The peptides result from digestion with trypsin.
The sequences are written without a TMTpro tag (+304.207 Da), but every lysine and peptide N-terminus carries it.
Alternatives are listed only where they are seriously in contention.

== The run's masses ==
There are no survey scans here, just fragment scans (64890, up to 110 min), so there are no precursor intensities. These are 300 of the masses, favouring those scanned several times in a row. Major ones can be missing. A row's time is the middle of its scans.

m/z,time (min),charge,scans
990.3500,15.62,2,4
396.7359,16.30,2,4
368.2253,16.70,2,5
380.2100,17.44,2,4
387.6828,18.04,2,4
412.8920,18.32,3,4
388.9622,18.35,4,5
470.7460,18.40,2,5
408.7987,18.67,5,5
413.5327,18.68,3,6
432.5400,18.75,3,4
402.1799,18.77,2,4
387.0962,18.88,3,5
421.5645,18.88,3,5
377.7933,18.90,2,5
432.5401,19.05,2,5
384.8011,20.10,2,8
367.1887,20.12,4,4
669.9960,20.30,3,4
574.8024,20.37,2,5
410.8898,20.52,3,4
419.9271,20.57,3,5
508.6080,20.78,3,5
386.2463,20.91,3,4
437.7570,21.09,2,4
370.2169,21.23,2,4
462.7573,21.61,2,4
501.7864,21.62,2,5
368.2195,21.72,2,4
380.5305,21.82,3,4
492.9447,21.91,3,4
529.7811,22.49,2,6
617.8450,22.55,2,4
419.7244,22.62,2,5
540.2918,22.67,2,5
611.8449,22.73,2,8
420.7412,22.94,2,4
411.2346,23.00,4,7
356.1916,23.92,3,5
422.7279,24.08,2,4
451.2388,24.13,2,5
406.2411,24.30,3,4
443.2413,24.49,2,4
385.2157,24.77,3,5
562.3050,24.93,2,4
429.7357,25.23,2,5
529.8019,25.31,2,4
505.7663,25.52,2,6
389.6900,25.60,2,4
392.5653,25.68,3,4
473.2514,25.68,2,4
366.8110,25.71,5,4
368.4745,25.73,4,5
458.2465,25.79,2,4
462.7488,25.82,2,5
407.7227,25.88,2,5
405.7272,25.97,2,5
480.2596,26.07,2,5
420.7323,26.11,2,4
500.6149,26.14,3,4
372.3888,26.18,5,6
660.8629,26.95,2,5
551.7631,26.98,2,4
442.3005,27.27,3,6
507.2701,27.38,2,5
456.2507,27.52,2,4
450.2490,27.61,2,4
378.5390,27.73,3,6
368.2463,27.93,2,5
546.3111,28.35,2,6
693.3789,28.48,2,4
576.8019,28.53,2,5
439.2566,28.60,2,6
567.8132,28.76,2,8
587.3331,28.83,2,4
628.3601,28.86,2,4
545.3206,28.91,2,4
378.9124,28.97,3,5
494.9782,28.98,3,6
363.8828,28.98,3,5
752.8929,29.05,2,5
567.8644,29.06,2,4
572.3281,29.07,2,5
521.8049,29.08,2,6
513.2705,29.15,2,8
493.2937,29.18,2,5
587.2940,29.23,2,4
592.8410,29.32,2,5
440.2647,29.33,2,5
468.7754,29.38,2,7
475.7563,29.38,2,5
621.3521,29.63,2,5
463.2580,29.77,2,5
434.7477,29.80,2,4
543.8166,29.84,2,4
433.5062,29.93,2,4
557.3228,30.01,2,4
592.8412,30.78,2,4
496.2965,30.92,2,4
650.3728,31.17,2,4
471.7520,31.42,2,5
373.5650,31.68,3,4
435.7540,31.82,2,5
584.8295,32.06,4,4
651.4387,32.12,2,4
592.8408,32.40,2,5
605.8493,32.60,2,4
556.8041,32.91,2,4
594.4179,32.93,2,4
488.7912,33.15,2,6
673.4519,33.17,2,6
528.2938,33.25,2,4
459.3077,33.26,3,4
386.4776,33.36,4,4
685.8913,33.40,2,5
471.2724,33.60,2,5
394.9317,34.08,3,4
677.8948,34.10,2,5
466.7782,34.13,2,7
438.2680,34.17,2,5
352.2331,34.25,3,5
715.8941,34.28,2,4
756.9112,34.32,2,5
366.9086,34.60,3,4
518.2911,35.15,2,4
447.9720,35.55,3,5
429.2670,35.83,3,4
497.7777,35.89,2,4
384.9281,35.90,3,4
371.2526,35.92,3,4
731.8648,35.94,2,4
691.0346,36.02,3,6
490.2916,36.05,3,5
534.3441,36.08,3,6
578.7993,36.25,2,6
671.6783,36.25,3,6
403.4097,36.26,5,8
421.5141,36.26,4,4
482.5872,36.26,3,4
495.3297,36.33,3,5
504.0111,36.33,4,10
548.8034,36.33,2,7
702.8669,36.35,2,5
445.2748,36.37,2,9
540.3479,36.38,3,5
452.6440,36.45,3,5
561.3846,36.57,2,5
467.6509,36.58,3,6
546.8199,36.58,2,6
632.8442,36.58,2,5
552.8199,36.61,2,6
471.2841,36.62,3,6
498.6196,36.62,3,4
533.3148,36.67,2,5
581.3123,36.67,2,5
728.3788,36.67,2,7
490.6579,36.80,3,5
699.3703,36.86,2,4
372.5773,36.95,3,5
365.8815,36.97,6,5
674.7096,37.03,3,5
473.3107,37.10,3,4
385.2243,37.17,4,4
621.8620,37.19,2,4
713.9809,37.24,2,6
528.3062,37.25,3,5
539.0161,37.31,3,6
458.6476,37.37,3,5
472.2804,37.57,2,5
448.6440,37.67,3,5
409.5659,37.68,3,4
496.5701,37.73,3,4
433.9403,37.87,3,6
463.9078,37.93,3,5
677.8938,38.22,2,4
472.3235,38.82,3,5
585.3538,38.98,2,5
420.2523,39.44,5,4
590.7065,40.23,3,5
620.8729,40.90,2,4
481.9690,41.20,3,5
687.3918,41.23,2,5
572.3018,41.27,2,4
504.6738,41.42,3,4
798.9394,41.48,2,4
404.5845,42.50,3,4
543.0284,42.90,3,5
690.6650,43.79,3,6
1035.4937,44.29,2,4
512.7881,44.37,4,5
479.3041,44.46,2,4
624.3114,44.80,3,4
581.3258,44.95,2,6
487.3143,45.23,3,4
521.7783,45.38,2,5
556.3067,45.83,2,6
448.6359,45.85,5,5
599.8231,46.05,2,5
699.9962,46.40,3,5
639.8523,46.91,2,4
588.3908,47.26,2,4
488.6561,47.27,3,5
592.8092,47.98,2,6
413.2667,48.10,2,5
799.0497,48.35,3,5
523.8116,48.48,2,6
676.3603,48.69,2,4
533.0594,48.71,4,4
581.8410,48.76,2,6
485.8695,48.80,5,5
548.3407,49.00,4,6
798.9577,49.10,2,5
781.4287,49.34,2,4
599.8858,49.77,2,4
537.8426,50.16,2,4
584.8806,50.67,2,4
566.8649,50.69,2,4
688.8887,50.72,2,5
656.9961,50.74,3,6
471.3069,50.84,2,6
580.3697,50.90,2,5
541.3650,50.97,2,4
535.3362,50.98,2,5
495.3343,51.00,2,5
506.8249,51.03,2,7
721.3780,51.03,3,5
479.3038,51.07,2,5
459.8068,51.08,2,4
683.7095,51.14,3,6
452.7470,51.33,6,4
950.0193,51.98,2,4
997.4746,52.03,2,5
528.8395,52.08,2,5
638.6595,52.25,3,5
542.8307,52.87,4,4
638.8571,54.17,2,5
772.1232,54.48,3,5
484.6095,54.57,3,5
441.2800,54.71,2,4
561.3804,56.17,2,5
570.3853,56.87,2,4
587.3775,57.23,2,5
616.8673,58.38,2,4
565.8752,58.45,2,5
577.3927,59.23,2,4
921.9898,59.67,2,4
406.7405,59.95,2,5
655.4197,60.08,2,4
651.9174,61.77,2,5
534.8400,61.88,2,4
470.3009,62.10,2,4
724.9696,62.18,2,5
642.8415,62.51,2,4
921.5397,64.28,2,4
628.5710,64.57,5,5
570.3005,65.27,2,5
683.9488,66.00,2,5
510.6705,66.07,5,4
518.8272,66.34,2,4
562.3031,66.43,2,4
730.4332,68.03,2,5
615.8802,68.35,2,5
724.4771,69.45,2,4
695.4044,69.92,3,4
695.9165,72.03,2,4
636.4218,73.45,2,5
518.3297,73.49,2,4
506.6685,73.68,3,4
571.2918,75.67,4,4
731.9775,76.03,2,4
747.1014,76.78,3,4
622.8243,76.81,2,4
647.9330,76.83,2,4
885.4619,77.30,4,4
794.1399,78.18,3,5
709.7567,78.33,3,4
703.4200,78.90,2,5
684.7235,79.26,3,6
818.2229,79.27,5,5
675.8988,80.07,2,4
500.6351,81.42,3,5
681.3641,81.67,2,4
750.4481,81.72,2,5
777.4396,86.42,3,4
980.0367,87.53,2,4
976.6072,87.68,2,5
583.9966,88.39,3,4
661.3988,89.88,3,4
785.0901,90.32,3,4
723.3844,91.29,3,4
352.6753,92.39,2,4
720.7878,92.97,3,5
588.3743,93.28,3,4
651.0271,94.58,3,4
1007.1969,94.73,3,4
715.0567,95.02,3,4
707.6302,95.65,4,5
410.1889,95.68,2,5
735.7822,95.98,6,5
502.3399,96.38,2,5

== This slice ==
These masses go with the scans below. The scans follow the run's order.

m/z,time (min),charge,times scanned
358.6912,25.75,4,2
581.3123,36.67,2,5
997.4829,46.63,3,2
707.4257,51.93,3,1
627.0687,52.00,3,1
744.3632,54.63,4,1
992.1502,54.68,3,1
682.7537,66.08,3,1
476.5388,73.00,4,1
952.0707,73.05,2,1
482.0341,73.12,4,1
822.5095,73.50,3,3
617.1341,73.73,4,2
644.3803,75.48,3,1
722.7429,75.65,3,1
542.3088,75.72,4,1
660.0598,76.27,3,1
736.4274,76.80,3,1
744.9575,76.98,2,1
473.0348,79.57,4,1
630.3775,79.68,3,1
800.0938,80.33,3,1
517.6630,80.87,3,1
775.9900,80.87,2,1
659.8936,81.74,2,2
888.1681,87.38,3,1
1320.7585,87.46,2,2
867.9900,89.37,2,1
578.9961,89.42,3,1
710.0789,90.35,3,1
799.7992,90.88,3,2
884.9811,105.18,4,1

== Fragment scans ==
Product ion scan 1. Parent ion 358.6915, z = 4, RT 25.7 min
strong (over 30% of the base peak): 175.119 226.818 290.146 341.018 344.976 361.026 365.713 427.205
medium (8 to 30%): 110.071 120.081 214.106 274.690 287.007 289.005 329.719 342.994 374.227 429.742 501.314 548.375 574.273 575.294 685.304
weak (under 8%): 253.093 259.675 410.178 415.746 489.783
Proposed sequence: RGPDQFHDR (confidence 0.99)
Marked peaks:
- imm H, 110.071
- imm F, 120.081
- y1, 175.119
- y3 2+, 214.106
- int HD, 253.093
- b2 2+, 259.675
- y2, 290.146
- b4 2+, 365.713
- y3-NH3, 410.178
- y3, 427.205
- b5 2+, 429.742
- b2-NH3, 501.314
- y4, 574.273
- y5-NH3, 685.304

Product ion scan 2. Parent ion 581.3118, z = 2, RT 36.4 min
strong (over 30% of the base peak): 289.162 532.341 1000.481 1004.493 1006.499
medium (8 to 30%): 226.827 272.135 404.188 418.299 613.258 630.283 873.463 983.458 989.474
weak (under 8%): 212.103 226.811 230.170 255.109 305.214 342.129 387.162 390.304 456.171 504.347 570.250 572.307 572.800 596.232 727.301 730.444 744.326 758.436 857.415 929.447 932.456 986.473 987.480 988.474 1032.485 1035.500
Proposed sequence: LNPEDNR (confidence 0.90)
Marked peaks:
- int NP, 212.103
- y2-NH3, 272.135
- y2, 289.162
- cleaved tag, 305.214
- int PED, 342.129
- y3-NH3, 387.162
- a1, 390.304
- y3, 404.188
- b1, 418.299
- int NPED, 456.171
- a2, 504.347
- b2, 532.341
- precursor-H2O 2+, 572.307
- precursor-NH3 2+, 572.800
- y5-NH3, 613.258
- y5, 630.283
- y6-NH3, 727.301
- a4, 730.444
- y6, 744.326
- b4, 758.436
- b5, 873.463

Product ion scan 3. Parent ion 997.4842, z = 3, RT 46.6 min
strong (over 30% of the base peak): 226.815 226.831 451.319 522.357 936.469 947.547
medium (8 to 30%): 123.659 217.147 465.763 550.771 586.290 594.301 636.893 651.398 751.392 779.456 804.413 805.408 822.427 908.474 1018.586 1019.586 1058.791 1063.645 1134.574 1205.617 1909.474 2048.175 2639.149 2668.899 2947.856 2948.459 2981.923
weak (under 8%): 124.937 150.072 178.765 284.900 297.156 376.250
Proposed sequence: ASSNSANPTASESMM(ox)DAAPAQEAK (confidence 0.50); ASSNSANPTASESM(ox)MDAAPAQEAK (confidence 0.45)
Marked peaks (top candidate):
- int PAQ, 297.156
- b1, 376.250
- y1, 451.319
- y6-NH3 2+, 465.763
- y2, 522.357
- y3, 651.398
- b5, 751.392
- y4, 779.456
- b6-H2O, 804.413
- b6-NH3, 805.408
- b6, 822.427
- a7, 908.474
- b7, 936.469
- y6, 947.547
- y7, 1018.586
- b9, 1134.574
- b10, 1205.617

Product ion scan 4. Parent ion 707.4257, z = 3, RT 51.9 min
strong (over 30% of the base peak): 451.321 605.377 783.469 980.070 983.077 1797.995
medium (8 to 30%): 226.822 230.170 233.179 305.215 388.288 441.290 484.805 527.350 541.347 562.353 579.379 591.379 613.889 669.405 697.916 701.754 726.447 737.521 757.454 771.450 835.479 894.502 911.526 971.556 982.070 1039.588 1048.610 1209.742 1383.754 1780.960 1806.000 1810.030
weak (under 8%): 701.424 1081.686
Proposed sequence: KGSSLQQGFQK (confidence 0.99)
Marked peaks:
- cleaved tag, 305.215
- b3 2+, 441.290
- y1, 451.321
- b4 2+, 484.805
- b5 2+, 541.347
- y2-NH3, 562.353
- y2, 579.379
- b6 2+, 605.377
- b7 2+, 669.405
- b8 2+, 697.916
- precursor-H2O 3+, 701.424
- precursor-NH3 3+, 701.754
- y3, 726.447
- b1, 737.521
- b9 2+, 771.450
- y4, 783.469
- b10 2+, 835.479
- y5-NH3, 894.502
- y5, 911.526
- y6, 1039.588
- b5, 1081.686
- b6, 1209.742
- y10, 1383.754

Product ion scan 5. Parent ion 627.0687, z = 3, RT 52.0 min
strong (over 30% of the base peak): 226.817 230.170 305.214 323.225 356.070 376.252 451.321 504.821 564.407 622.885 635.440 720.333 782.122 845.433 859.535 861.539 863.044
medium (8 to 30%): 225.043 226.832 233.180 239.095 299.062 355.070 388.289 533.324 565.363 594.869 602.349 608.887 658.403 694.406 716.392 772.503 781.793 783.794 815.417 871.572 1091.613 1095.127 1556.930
Proposed sequence: KGVDVHALK (confidence 0.99)
Marked peaks:
- cleaved tag, 305.214
- y1, 451.321
- b4 2+, 504.821
- y2, 564.407
- b6 2+, 622.885
- y3, 635.440
- b7 2+, 658.403
- y4, 772.503
- y5, 871.572

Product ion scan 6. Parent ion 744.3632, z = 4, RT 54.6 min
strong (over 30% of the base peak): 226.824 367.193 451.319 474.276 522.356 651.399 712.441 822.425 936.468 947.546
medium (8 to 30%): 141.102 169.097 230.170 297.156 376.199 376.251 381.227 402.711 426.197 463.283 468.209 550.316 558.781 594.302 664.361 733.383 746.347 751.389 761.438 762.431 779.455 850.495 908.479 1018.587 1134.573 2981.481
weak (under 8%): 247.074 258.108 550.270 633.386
Proposed sequence: ASSNSANPTASESMMDAAPAQEAK (confidence 0.99)
Marked peaks:
- int AP-CO, 141.102
- int AP, 169.097
- int MD, 247.074
- int QE, 258.108
- int PAQ, 297.156
- b1, 376.251
- y4-H2O 2+, 381.227
- int PAQE, 426.197
- y1, 451.319
- b2, 463.283
- y6 2+, 474.276
- y2, 522.356
- b3, 550.316
- y3-H2O, 633.386
- y3, 651.399
- b4, 664.361
- b5-H2O, 733.383
- b5, 751.389
- y4-NH3, 762.431
- y4, 779.455
- b6, 822.425
- y5, 850.495
- a7, 908.479
- b7, 936.468
- y6, 947.546
- y7, 1018.587
- b9, 1134.573

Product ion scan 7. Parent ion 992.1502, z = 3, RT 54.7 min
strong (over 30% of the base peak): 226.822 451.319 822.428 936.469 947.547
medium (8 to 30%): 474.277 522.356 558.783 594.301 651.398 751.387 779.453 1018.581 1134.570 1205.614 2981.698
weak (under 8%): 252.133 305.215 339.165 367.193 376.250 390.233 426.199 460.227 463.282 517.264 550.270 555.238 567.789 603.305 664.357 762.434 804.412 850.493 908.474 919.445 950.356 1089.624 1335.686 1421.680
The same neutral mass as scan 6, in a different charge state and at about the same time. Shared peaks include that scan's y1, y2, y3, y4, y5, y6, y6 2+ and y7.
Proposed sequence: ASSNSANPTASESMMDAAPAQEAK (confidence 0.99)
Marked peaks:
- cleaved tag, 305.215
- b1, 376.250
- y4 2+, 390.233
- int PAQE, 426.199
- y1, 451.319
- b2, 463.282
- y6 2+, 474.277
- y2, 522.356
- y3, 651.398
- b4, 664.357
- b5, 751.387
- y4-NH3, 762.434
- y4, 779.453
- b6-H2O, 804.412
- b6, 822.428
- y5, 850.493
- a7, 908.474
- b7-NH3, 919.445
- b7, 936.469
- y6, 947.547
- y7, 1018.581
- y8, 1089.624
- b9, 1134.570
- b10, 1205.614
- y10, 1335.686
- b12, 1421.680

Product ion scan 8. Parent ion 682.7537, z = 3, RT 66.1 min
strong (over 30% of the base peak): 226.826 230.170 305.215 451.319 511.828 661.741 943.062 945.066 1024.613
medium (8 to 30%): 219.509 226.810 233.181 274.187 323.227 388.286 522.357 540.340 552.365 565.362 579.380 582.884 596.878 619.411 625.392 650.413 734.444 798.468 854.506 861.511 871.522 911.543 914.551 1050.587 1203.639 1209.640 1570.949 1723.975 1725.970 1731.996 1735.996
Proposed sequence: GKLN(deam)GIGFAQK (confidence 0.95)
Marked peaks:
- cleaved tag, 305.215
- y1, 451.319
- b4 2+, 511.828
- b5 2+, 540.340
- y2, 579.380
- b6 2+, 596.878
- b7 2+, 625.392
- y3, 650.413
- b9 2+, 734.444
- b10 2+, 798.468
- y5, 854.506
- y7, 1024.613

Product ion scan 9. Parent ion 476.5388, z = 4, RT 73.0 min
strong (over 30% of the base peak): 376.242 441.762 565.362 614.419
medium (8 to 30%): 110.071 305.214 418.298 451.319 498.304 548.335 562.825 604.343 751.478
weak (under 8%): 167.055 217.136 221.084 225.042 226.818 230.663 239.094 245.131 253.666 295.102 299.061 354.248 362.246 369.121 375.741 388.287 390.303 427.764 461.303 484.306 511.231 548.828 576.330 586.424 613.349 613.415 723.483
Proposed sequence: IPVHMIETINK (confidence 0.99)
Marked peaks:
- imm H, 110.071
- int MI-CO, 217.136
- int MI, 245.131
- cleaved tag, 305.214
- b4 2+, 376.242
- a1, 390.303
- b1, 418.298
- b5 2+, 441.762
- y1, 451.319
- b6 2+, 498.304
- int HMIE, 511.231
- y2-NH3, 548.335
- b7 2+, 562.825
- y2, 565.362
- a3, 586.424
- b8-H2O 2+, 604.343
- b8 2+, 613.349
- b3, 614.419
- a4, 723.483
- b4, 751.478

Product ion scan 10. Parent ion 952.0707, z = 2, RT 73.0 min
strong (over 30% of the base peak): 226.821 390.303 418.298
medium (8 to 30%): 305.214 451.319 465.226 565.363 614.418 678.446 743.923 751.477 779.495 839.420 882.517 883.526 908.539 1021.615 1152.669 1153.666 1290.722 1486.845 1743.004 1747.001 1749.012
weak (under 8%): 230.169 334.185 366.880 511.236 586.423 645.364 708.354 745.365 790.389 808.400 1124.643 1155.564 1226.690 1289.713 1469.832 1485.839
Same neutral mass as scan 9, at another charge and at about the same time. Shared peaks include that scan's b1, b3, b4, y1 and y2.
Proposed sequence: IPVHMIETINK (confidence 0.99)
Marked peaks:
- cleaved tag, 305.214
- int PVH, 334.185
- a1, 390.303
- b1, 418.298
- y1, 451.319
- int PVHM, 465.226
- int HMIE, 511.236
- y2, 565.363
- a3, 586.423
- b3, 614.418
- y8 2+, 645.364
- y3, 678.446
- b4, 751.477
- y4, 779.495
- b5, 882.517
- b5 M+1, 883.526
- y5, 908.539
- y6, 1021.615
- b7, 1124.643
- y7, 1152.669
- y8, 1289.713
- y8 M+1, 1290.722
- y10, 1485.839

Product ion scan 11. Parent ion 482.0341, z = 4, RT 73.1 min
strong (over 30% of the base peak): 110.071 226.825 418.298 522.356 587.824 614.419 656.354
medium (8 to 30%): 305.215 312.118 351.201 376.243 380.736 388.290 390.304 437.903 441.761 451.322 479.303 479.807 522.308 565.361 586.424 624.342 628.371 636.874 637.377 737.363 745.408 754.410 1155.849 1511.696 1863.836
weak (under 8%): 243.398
Against scan 10, this peptide measures about 21.98 Da heavier. Shared peaks include that scan's b1, b3, y1 and y2. Moved by the same mass, divided by the ion's charge: that scan's y8 2+ to 656.354.
Proposed sequence: IPVHMIETINK + a sodium ion in place of a proton (+21.982 Da) (site open) (confidence 0.90)
Marked peaks:
- imm H, 110.071
- cleaved tag, 305.215
- b4 2+, 376.243
- a1, 390.304
- b1, 418.298
- y8 3+, 437.903
- b5 2+, 441.761
- y1, 451.322
- y6 2+, 522.308
- y2, 565.361
- a3, 586.424
- y7 2+, 587.824
- b3, 614.419
- b8 2+, 624.342
- y8 2+, 656.354
- y10-H2O 2+, 745.408
- y10 2+, 754.410

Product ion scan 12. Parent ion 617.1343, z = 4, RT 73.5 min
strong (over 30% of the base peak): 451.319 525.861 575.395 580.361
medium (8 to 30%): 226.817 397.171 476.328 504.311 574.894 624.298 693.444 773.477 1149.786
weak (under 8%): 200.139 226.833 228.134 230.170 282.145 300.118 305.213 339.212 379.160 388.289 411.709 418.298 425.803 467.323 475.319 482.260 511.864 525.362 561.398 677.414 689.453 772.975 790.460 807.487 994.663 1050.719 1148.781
Proposed sequence: KITVVPPSDINLEK (confidence 0.99)
Marked peaks:
- int IN-CO, 200.139
- int IN, 228.134
- int PPS, 282.145
- int PSD, 300.118
- cleaved tag, 305.213
- int PPSD, 397.171
- b2 2+, 425.803
- y1, 451.319
- b3-H2O 2+, 467.323
- b3 2+, 476.328
- b4 2+, 525.861
- b5 2+, 575.395
- y2, 580.361
- int PPSDIN, 624.298
- y3, 693.444
- b9 2+, 773.477
- y4-NH3, 790.460
- y4, 807.487
- b4, 1050.719
- b5, 1149.786

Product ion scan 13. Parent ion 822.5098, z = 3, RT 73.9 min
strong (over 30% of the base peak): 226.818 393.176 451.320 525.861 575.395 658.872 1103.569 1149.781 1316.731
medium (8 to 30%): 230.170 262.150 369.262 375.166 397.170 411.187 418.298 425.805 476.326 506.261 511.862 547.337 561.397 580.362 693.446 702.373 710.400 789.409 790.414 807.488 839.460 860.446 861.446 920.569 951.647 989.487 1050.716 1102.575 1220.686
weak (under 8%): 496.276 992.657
Same neutral mass as scan 12, at another charge and at about the same time. The peaks in common include scan 12's b4, b4 2+, b5, b5 2+, y1, y2, y3 and y4.
Proposed sequence: KITVVPPSDINLEK (confidence 0.99)
Marked peaks:
- b1 2+, 369.262
- int PPSD, 397.170
- b2 2+, 425.805
- y1, 451.320
- b3 2+, 476.326
- b4 2+, 525.861
- b5 2+, 575.395
- y2, 580.362
- y9 2+, 658.872
- y3, 693.446
- y4, 807.488
- y5, 920.569
- b3, 951.647
- b4, 1050.716
- b5, 1149.781
- y9, 1316.731

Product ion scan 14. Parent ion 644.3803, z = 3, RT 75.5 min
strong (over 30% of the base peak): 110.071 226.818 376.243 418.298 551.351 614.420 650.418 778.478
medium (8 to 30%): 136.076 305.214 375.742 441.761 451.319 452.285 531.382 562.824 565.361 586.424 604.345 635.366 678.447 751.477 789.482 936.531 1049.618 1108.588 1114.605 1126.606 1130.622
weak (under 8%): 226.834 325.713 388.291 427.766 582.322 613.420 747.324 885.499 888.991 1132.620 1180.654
Relative to scan 10, this peptide measures about 27.99 Da heavier. The peaks in common include scan 10's b1, b3, b4, y1, y2 and y3. Moved by the same mass: that scan's y5 to 936.531, y6 to 1049.618, y7 to 1180.654.
Proposed sequence: IPVHMIET(fo)INK (confidence 0.90)
Marked peaks:
- imm H, 110.071
- cleaved tag, 305.214
- b4 2+, 376.243
- b1, 418.298
- b5 2+, 441.761
- y1, 451.319
- b7 2+, 562.824
- y2, 565.361
- y7-NH3 2+, 582.322
- a3, 586.424
- b3, 614.420
- y3, 678.447
- b4, 751.477
- y4-H2O, 789.482
- y5, 936.531
- y6, 1049.618
- y7, 1180.654

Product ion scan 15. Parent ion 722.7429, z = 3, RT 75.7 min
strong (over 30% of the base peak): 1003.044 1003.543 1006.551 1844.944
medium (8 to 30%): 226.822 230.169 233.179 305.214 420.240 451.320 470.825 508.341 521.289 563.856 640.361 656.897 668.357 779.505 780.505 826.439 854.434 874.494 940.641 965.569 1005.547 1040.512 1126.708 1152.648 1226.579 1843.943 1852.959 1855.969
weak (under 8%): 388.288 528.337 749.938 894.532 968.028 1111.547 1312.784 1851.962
Proposed sequence: DTFWWADKGK (confidence 0.99)
Marked peaks:
- cleaved tag, 305.214
- b1, 420.240
- y1, 451.320
- y3 2+, 470.825
- y2, 508.341
- b2, 521.289
- y4 2+, 528.337
- y5 2+, 563.856
- a3, 640.361
- y6 2+, 656.897
- b3, 668.357
- y7 2+, 749.938
- a4, 826.439
- b4, 854.434
- y3, 940.641
- b5, 1040.512
- b6, 1111.547
- y5, 1126.708
- b7, 1226.579
- y6, 1312.784

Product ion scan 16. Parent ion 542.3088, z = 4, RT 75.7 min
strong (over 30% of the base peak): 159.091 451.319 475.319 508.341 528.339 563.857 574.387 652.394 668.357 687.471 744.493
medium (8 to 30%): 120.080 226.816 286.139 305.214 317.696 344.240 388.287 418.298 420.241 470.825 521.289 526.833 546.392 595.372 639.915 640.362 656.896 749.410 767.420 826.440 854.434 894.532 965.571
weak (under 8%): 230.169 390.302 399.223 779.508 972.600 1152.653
Same neutral mass as scan 15, in a different charge state and at about the same time. Shared peaks include that scan's b3, b4, y1, y2, y3 2+, y4 2+, y5 2+ and y6 2+.
Proposed sequence: DTFWWADKGK (confidence 0.99)
Marked peaks:
- imm F, 120.080
- imm W, 159.091
- cleaved tag, 305.214
- b1, 420.241
- y1, 451.319
- y3 2+, 470.825
- y2, 508.341
- b2, 521.289
- y4 2+, 528.339
- y5 2+, 563.857
- a3, 640.362
- y6 2+, 656.896
- b3, 668.357
- a4, 826.440
- b4, 854.434

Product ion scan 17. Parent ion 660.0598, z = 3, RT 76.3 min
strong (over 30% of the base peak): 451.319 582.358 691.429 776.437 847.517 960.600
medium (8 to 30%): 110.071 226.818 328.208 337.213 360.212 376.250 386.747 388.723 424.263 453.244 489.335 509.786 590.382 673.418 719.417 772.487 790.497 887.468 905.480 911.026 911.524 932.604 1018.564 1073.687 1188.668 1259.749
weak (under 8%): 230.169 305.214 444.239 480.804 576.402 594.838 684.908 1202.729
Proposed sequence: ALTTVGIIEGHMK (confidence 0.99)
Marked peaks:
- imm H, 110.071
- cleaved tag, 305.214
- y3 2+, 360.212
- b1, 376.250
- y4 2+, 388.723
- y5-H2O 2+, 444.239
- y1, 451.319
- y5 2+, 453.244
- b2, 489.335
- y6 2+, 509.786
- y2, 582.358
- b3, 590.382
- y8 2+, 594.838
- b4-H2O, 673.418
- b4, 691.429
- y3, 719.417
- b5-H2O, 772.487
- y4, 776.437
- b5, 790.497
- b6, 847.517
- y5-H2O, 887.468
- y5, 905.480
- a7, 932.604
- b7, 960.600
- y6, 1018.564
- b8, 1073.687
- y8, 1188.668
- b9, 1202.729
- b10, 1259.749

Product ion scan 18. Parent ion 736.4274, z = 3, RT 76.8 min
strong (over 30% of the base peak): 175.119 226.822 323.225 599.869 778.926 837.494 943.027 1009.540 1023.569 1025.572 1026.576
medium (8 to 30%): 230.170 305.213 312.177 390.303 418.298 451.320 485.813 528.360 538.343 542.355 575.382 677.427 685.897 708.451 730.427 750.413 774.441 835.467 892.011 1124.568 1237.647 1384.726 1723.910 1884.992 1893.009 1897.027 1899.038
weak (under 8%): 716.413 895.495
Proposed sequence: none found

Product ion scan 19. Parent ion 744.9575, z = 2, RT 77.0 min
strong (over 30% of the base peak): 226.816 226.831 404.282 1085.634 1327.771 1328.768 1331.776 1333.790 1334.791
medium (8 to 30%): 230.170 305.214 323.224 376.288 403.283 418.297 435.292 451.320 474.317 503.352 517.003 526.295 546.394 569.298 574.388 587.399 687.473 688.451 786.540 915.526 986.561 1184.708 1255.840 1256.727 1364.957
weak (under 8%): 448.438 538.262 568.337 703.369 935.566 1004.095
Proposed sequence: VVAIVTAVQER (confidence 0.99)
Marked peaks:
- cleaved tag, 305.214
- a1, 376.288
- b1, 404.282
- b2, 503.352
- a3, 546.394
- b3, 574.388
- b4, 687.473
- y6, 703.369
- b5, 786.540
- y8, 915.526
- y9, 986.561
- y10, 1085.634

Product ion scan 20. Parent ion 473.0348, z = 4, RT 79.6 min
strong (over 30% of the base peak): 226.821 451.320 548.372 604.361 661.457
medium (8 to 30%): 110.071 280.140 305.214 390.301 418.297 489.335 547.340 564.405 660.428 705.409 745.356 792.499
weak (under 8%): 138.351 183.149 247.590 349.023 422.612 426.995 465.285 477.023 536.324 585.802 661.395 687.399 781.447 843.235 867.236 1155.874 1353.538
Proposed sequence: LADTIAAHMPLK (confidence 0.99)
Marked peaks:
- imm H, 110.071
- int AAH, 280.140
- cleaved tag, 305.214
- a1, 390.301
- b1, 418.297
- y1, 451.320
- y5 2+, 465.285
- b2, 489.335
- y7 2+, 536.324
- y2, 564.405
- b3, 604.361
- y3, 661.457
- b4-H2O, 687.399
- b4, 705.409
- y4, 792.499

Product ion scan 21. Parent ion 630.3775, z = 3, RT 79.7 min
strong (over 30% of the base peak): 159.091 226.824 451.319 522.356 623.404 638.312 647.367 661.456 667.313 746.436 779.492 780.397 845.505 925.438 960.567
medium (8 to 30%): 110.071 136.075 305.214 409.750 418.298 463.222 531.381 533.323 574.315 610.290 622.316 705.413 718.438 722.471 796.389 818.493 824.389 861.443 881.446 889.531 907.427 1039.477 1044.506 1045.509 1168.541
Same neutral mass as scan 20, at another charge and at about the same time. Shared peaks include scan 20's b1, b4, y1 and y3.
Proposed sequence: LADTIAAHMPLK (confidence 0.98)
Marked peaks:
- imm H, 110.071
- cleaved tag, 305.214
- b1, 418.298
- y1, 451.319
- y3, 661.456
- b4, 705.413
- b5, 818.493
- b6, 889.531
- b7, 960.567
Probable co-eluting peptide: LDNVVYTLGYANSR (3+, m/z 630.34): b2 533.323, y5 610.290, b3 647.367, y6 667.313, b4 746.436, y7 780.397, b5 845.505, y8 881.446, y9 1044.506

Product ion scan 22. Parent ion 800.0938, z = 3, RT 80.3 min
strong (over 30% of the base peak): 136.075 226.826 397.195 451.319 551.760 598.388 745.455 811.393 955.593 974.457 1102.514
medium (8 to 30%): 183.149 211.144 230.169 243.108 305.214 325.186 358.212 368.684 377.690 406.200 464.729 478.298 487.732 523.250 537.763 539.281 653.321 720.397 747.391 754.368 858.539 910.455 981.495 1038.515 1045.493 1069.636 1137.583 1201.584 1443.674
Proposed sequence: SM(ox)NTGYAGVQNPLFFK (confidence 0.99)
Marked peaks:
- imm Y, 136.075
- int PL-CO, 183.149
- int PL, 211.144
- int QN, 243.108
- cleaved tag, 305.214
- int NPL, 325.186
- int PLF, 358.212
- y1, 451.319
- y5 2+, 478.298
- b2, 539.281
- y2, 598.388
- b3, 653.321
- y3, 745.455
- b5-CH4SO, 747.391
- b4, 754.368
- b5, 811.393
- y4, 858.539
- b6-CH4SO, 910.455
- y5, 955.593
- b6, 974.457
- b7-CH4SO, 981.495
- b8-CH4SO, 1038.515
- b7, 1045.493
- y6, 1069.636
- b8, 1102.514
- b9-CH4SO, 1137.583
- b9, 1201.584
- b11, 1443.674

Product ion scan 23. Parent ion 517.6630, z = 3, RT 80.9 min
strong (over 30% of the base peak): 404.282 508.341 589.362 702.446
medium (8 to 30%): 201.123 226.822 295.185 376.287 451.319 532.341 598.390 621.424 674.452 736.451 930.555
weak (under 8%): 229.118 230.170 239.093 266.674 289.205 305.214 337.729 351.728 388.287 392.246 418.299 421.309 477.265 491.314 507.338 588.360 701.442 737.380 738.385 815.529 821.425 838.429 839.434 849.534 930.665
Proposed sequence: VQGILDLGK (confidence 0.99)
Marked peaks:
- int LD-CO, 201.123
- int LD, 229.118
- cleaved tag, 305.214
- a1, 376.287
- b1, 404.282
- y1, 451.319
- y2-NH3, 491.314
- y2, 508.341
- b2, 532.341
- b3, 589.362
- y3, 621.424
- a4, 674.452
- b4, 702.446
- y4, 736.451
- b5, 815.529
- y5, 849.534
- b6, 930.555

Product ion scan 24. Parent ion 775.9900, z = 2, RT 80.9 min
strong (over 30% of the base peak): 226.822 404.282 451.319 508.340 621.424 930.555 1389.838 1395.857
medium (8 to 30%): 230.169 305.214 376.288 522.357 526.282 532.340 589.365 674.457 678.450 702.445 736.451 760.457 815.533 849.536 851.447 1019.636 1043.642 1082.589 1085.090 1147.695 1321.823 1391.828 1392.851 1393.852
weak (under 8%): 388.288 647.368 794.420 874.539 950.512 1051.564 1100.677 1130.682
Same neutral mass as scan 23, in a different charge state and at about the same time. Shared peaks include that scan's b4, b5, b6, y1, y2, y3, y4 and y5.
Proposed sequence: VQGILDLGK (confidence 0.99)
Marked peaks:
- cleaved tag, 305.214
- a1, 376.288
- b1, 404.282
- y1, 451.319
- y2, 508.340
- b2, 532.340
- b3, 589.365
- y3, 621.424
- b4, 702.445
- y4, 736.451
- b5, 815.533
- y5, 849.536
- b6, 930.555
- y7, 1019.636
- b7, 1043.642
- y8-NH3, 1130.682
- y8, 1147.695

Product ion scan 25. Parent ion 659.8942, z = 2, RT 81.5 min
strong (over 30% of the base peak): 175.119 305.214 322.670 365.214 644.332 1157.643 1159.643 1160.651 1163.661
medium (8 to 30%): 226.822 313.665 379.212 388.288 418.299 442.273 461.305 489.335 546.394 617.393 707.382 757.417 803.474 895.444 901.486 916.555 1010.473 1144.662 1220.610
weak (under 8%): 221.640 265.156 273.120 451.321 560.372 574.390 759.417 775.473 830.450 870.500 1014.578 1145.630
Proposed sequence: LAAGWLIDR (confidence 0.99)
Marked peaks:
- y1, 175.119
- y2-NH3, 273.120
- cleaved tag, 305.214
- b1, 418.299
- b2, 489.335
- b3, 560.372
- b4, 617.393
- y6, 759.417
- a5, 775.473
- b5, 803.474
- y7, 830.450
- y8, 901.486
- b6, 916.555
- b8, 1144.662

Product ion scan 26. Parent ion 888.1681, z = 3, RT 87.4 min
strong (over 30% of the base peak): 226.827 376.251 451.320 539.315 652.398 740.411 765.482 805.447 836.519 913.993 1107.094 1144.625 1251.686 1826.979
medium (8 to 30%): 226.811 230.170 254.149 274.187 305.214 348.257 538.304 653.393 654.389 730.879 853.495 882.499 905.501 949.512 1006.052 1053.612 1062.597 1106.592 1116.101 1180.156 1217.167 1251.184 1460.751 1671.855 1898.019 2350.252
Proposed sequence: AYILAPVGLNVGDTVISSDK with a sodium ion in place of a proton (+21.982 Da); the site is not settled (confidence 0.75); AYIIAPVGLNVGDTVLSSDK and a sodium ion in place of a proton (+21.982 Da), position not fixed by the fragments (confidence 0.10)
Marked peaks (top candidate):
- int PVG, 254.149
- cleaved tag, 305.214
- a1, 348.257
- b1, 376.251
- y1, 451.320
- b2, 539.315
- b3, 652.398
- y11 2+, 730.879
- y4, 740.411
- b4, 765.482
- b5, 836.519
- y5, 853.495
- precursor-NH3 3+, 882.499
- y15 2+, 913.993
- y16 2+, 949.512
- y17 2+, 1006.052
- y7, 1053.612
- y18 2+, 1062.597
- y11, 1460.751
- y15, 1826.979
- y16, 1898.019

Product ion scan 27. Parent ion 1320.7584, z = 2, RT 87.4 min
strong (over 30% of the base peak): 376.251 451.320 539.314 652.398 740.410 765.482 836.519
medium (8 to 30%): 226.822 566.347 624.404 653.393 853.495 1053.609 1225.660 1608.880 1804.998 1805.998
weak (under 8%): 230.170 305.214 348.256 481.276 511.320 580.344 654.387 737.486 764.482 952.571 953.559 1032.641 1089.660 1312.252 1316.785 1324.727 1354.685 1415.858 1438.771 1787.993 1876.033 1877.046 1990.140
Proposed sequence: AYILAPVGLNVGDTVISSDK (confidence 0.60); AYIIAPVGLNVGDTVLSSDK (confidence 0.35)
Marked peaks (top candidate):
- cleaved tag, 305.214
- a1, 348.256
- b1, 376.251
- y1, 451.320
- int PVGLN, 481.276
- a2, 511.320
- b2, 539.314
- y2, 566.347
- int PVGLNV, 580.344
- a3, 624.404
- b3, 652.398
- a4, 737.486
- y4, 740.410
- b4, 765.482
- b5, 836.519
- y5, 853.495
- y6, 952.571
- b7, 1032.641
- y7, 1053.609
- b8, 1089.660
- y9, 1225.660
- precursor-NH3 2+, 1312.252
- b10, 1316.785
- y10, 1324.727
- b11, 1415.858
- y11, 1438.771
- y13, 1608.880
- y15, 1804.998
- y15 M+1, 1805.998
- y16, 1876.033
- y16 M+1, 1877.046

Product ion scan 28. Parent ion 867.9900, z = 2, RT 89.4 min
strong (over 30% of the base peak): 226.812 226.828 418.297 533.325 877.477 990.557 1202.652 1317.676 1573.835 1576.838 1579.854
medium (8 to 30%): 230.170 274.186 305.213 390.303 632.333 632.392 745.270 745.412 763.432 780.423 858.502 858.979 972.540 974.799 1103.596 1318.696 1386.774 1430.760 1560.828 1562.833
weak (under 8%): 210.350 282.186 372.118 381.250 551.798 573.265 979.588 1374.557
Proposed sequence: IDVMNLLTQEVR (confidence 0.99)
Marked peaks:
- y2, 274.186
- cleaved tag, 305.213
- a1, 390.303
- b1, 418.297
- b2, 533.325
- y5, 632.333
- b3, 632.392
- y6, 745.412
- b4, 763.432
- y7, 858.502
- precursor-H2O 2+, 858.979
- b5, 877.477
- y8, 972.540
- b6, 990.557
- y10, 1202.652
- y11, 1317.676

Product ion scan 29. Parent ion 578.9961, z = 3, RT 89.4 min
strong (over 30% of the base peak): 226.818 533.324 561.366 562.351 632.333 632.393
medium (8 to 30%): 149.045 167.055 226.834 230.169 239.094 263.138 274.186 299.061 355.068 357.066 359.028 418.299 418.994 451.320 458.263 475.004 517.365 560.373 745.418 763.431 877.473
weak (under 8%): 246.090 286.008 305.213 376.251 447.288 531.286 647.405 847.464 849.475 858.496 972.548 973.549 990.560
The same neutral mass as scan 28, at another charge and at about the same time. Recurring here: scan 28's b4, b5, b6, y2, y5, y6, y7 and y8.
Proposed sequence: IDVMNLLTQEVR (confidence 0.99)
Marked peaks:
- y2, 274.186
- cleaved tag, 305.213
- b1, 418.299
- y4, 531.286
- b2, 533.324
- y5, 632.333
- b3, 632.393
- y6, 745.418
- b4, 763.431
- a5, 849.475
- y7, 858.496
- b5, 877.473
- y8, 972.548
- y8 M+1, 973.549
- b6, 990.560

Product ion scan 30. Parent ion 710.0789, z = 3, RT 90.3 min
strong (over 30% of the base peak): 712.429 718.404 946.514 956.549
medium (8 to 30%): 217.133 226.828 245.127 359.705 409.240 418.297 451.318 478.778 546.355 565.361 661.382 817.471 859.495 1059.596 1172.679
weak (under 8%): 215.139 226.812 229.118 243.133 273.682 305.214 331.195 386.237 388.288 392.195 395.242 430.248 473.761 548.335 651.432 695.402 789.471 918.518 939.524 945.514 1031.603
Proposed sequence: IQDGVEILPFFNK (confidence 0.99)
Marked peaks:
- int EI-CO, 215.139
- int PF-CO, 217.133
- int VE, 229.118
- int EI, 243.133
- int PF, 245.127
- cleaved tag, 305.214
- int PFF, 392.195
- b1, 418.297
- y4 2+, 430.248
- y1, 451.318
- y5 2+, 478.778
- b2, 546.355
- y2-NH3, 548.335
- y2, 565.361
- b3, 661.382
- y3-NH3, 695.402
- y3, 712.429
- b4, 718.404
- a5, 789.471
- b5, 817.471
- y4, 859.495
- a6, 918.518
- y5-NH3, 939.524
- b6, 946.514
- y5, 956.549
- a7, 1031.603
- b7, 1059.596
- b8, 1172.679

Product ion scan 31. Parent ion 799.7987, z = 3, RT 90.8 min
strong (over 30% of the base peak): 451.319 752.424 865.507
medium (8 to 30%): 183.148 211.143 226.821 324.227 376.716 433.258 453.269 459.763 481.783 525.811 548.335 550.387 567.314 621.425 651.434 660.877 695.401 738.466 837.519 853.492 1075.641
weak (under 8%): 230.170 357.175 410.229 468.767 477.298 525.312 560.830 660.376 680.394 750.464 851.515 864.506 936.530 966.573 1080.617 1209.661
Proposed sequence: TAAFGIPLIENIDSTVK (confidence 0.99)
Marked peaks:
- int IP-CO, 183.148
- int IP, 211.143
- int IPL, 324.227
- int IEN, 357.175
- y1, 451.319
- int PLIE, 453.269
- b2, 477.298
- b3, 548.335
- y2, 550.387
- int PLIEN, 567.314
- y3, 651.434
- int PLIENI, 680.394
- b4, 695.401
- y4, 738.466
- b5, 752.424
- y5, 853.492
- b6, 865.507
- y6, 966.573
- b8, 1075.641
- y7, 1080.617
- y8, 1209.661

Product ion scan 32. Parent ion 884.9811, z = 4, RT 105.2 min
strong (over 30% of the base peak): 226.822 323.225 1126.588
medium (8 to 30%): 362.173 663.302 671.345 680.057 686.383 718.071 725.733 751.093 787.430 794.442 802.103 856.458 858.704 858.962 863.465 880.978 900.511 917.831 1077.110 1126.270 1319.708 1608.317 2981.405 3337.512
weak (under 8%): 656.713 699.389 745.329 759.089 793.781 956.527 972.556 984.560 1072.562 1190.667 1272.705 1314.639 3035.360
Proposed sequence: not identified

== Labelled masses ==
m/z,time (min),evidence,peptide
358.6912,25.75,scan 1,RGPDQFHDR
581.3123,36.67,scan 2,LNPEDNR
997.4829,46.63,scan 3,ASSNSANPTASESMM(ox)DAAPAQEAK (site uncertain)
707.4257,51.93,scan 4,KGSSLQQGFQK
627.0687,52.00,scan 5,KGVDVHALK
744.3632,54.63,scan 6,ASSNSANPTASESMMDAAPAQEAK
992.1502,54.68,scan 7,ASSNSANPTASESMMDAAPAQEAK
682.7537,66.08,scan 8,GKLN(deam)GIGFAQK
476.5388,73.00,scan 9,IPVHMIETINK
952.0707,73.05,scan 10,IPVHMIETINK
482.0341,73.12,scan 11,IPVHMIETINK with a sodium ion in place of a proton (+21.982 Da); the site is not settled
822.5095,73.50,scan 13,KITVVPPSDINLEK
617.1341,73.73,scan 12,KITVVPPSDINLEK
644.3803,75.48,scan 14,IPVHMIET(fo)INK
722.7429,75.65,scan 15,DTFWWADKGK
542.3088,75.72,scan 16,DTFWWADKGK
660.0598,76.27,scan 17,ALTTVGIIEGHMK
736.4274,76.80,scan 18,not assigned
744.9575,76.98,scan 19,VVAIVTAVQER
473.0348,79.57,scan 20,LADTIAAHMPLK
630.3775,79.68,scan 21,LADTIAAHMPLK
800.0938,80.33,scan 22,SM(ox)NTGYAGVQNPLFFK
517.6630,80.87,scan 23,VQGILDLGK
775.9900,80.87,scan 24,VQGILDLGK
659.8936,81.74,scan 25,LAAGWLIDR
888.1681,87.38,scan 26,AYILAPVGLNVGDTVISSDK + a sodium ion in place of a proton (+21.982 Da) (site open) (I or L uncertain)
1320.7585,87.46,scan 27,AYILAPVGLNVGDTVISSDK (I or L uncertain)
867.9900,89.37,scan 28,IDVMNLLTQEVR
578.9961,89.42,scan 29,IDVMNLLTQEVR
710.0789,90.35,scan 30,IQDGVEILPFFNK
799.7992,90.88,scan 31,TAAFGIPLIENIDSTVK
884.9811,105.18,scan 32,not assigned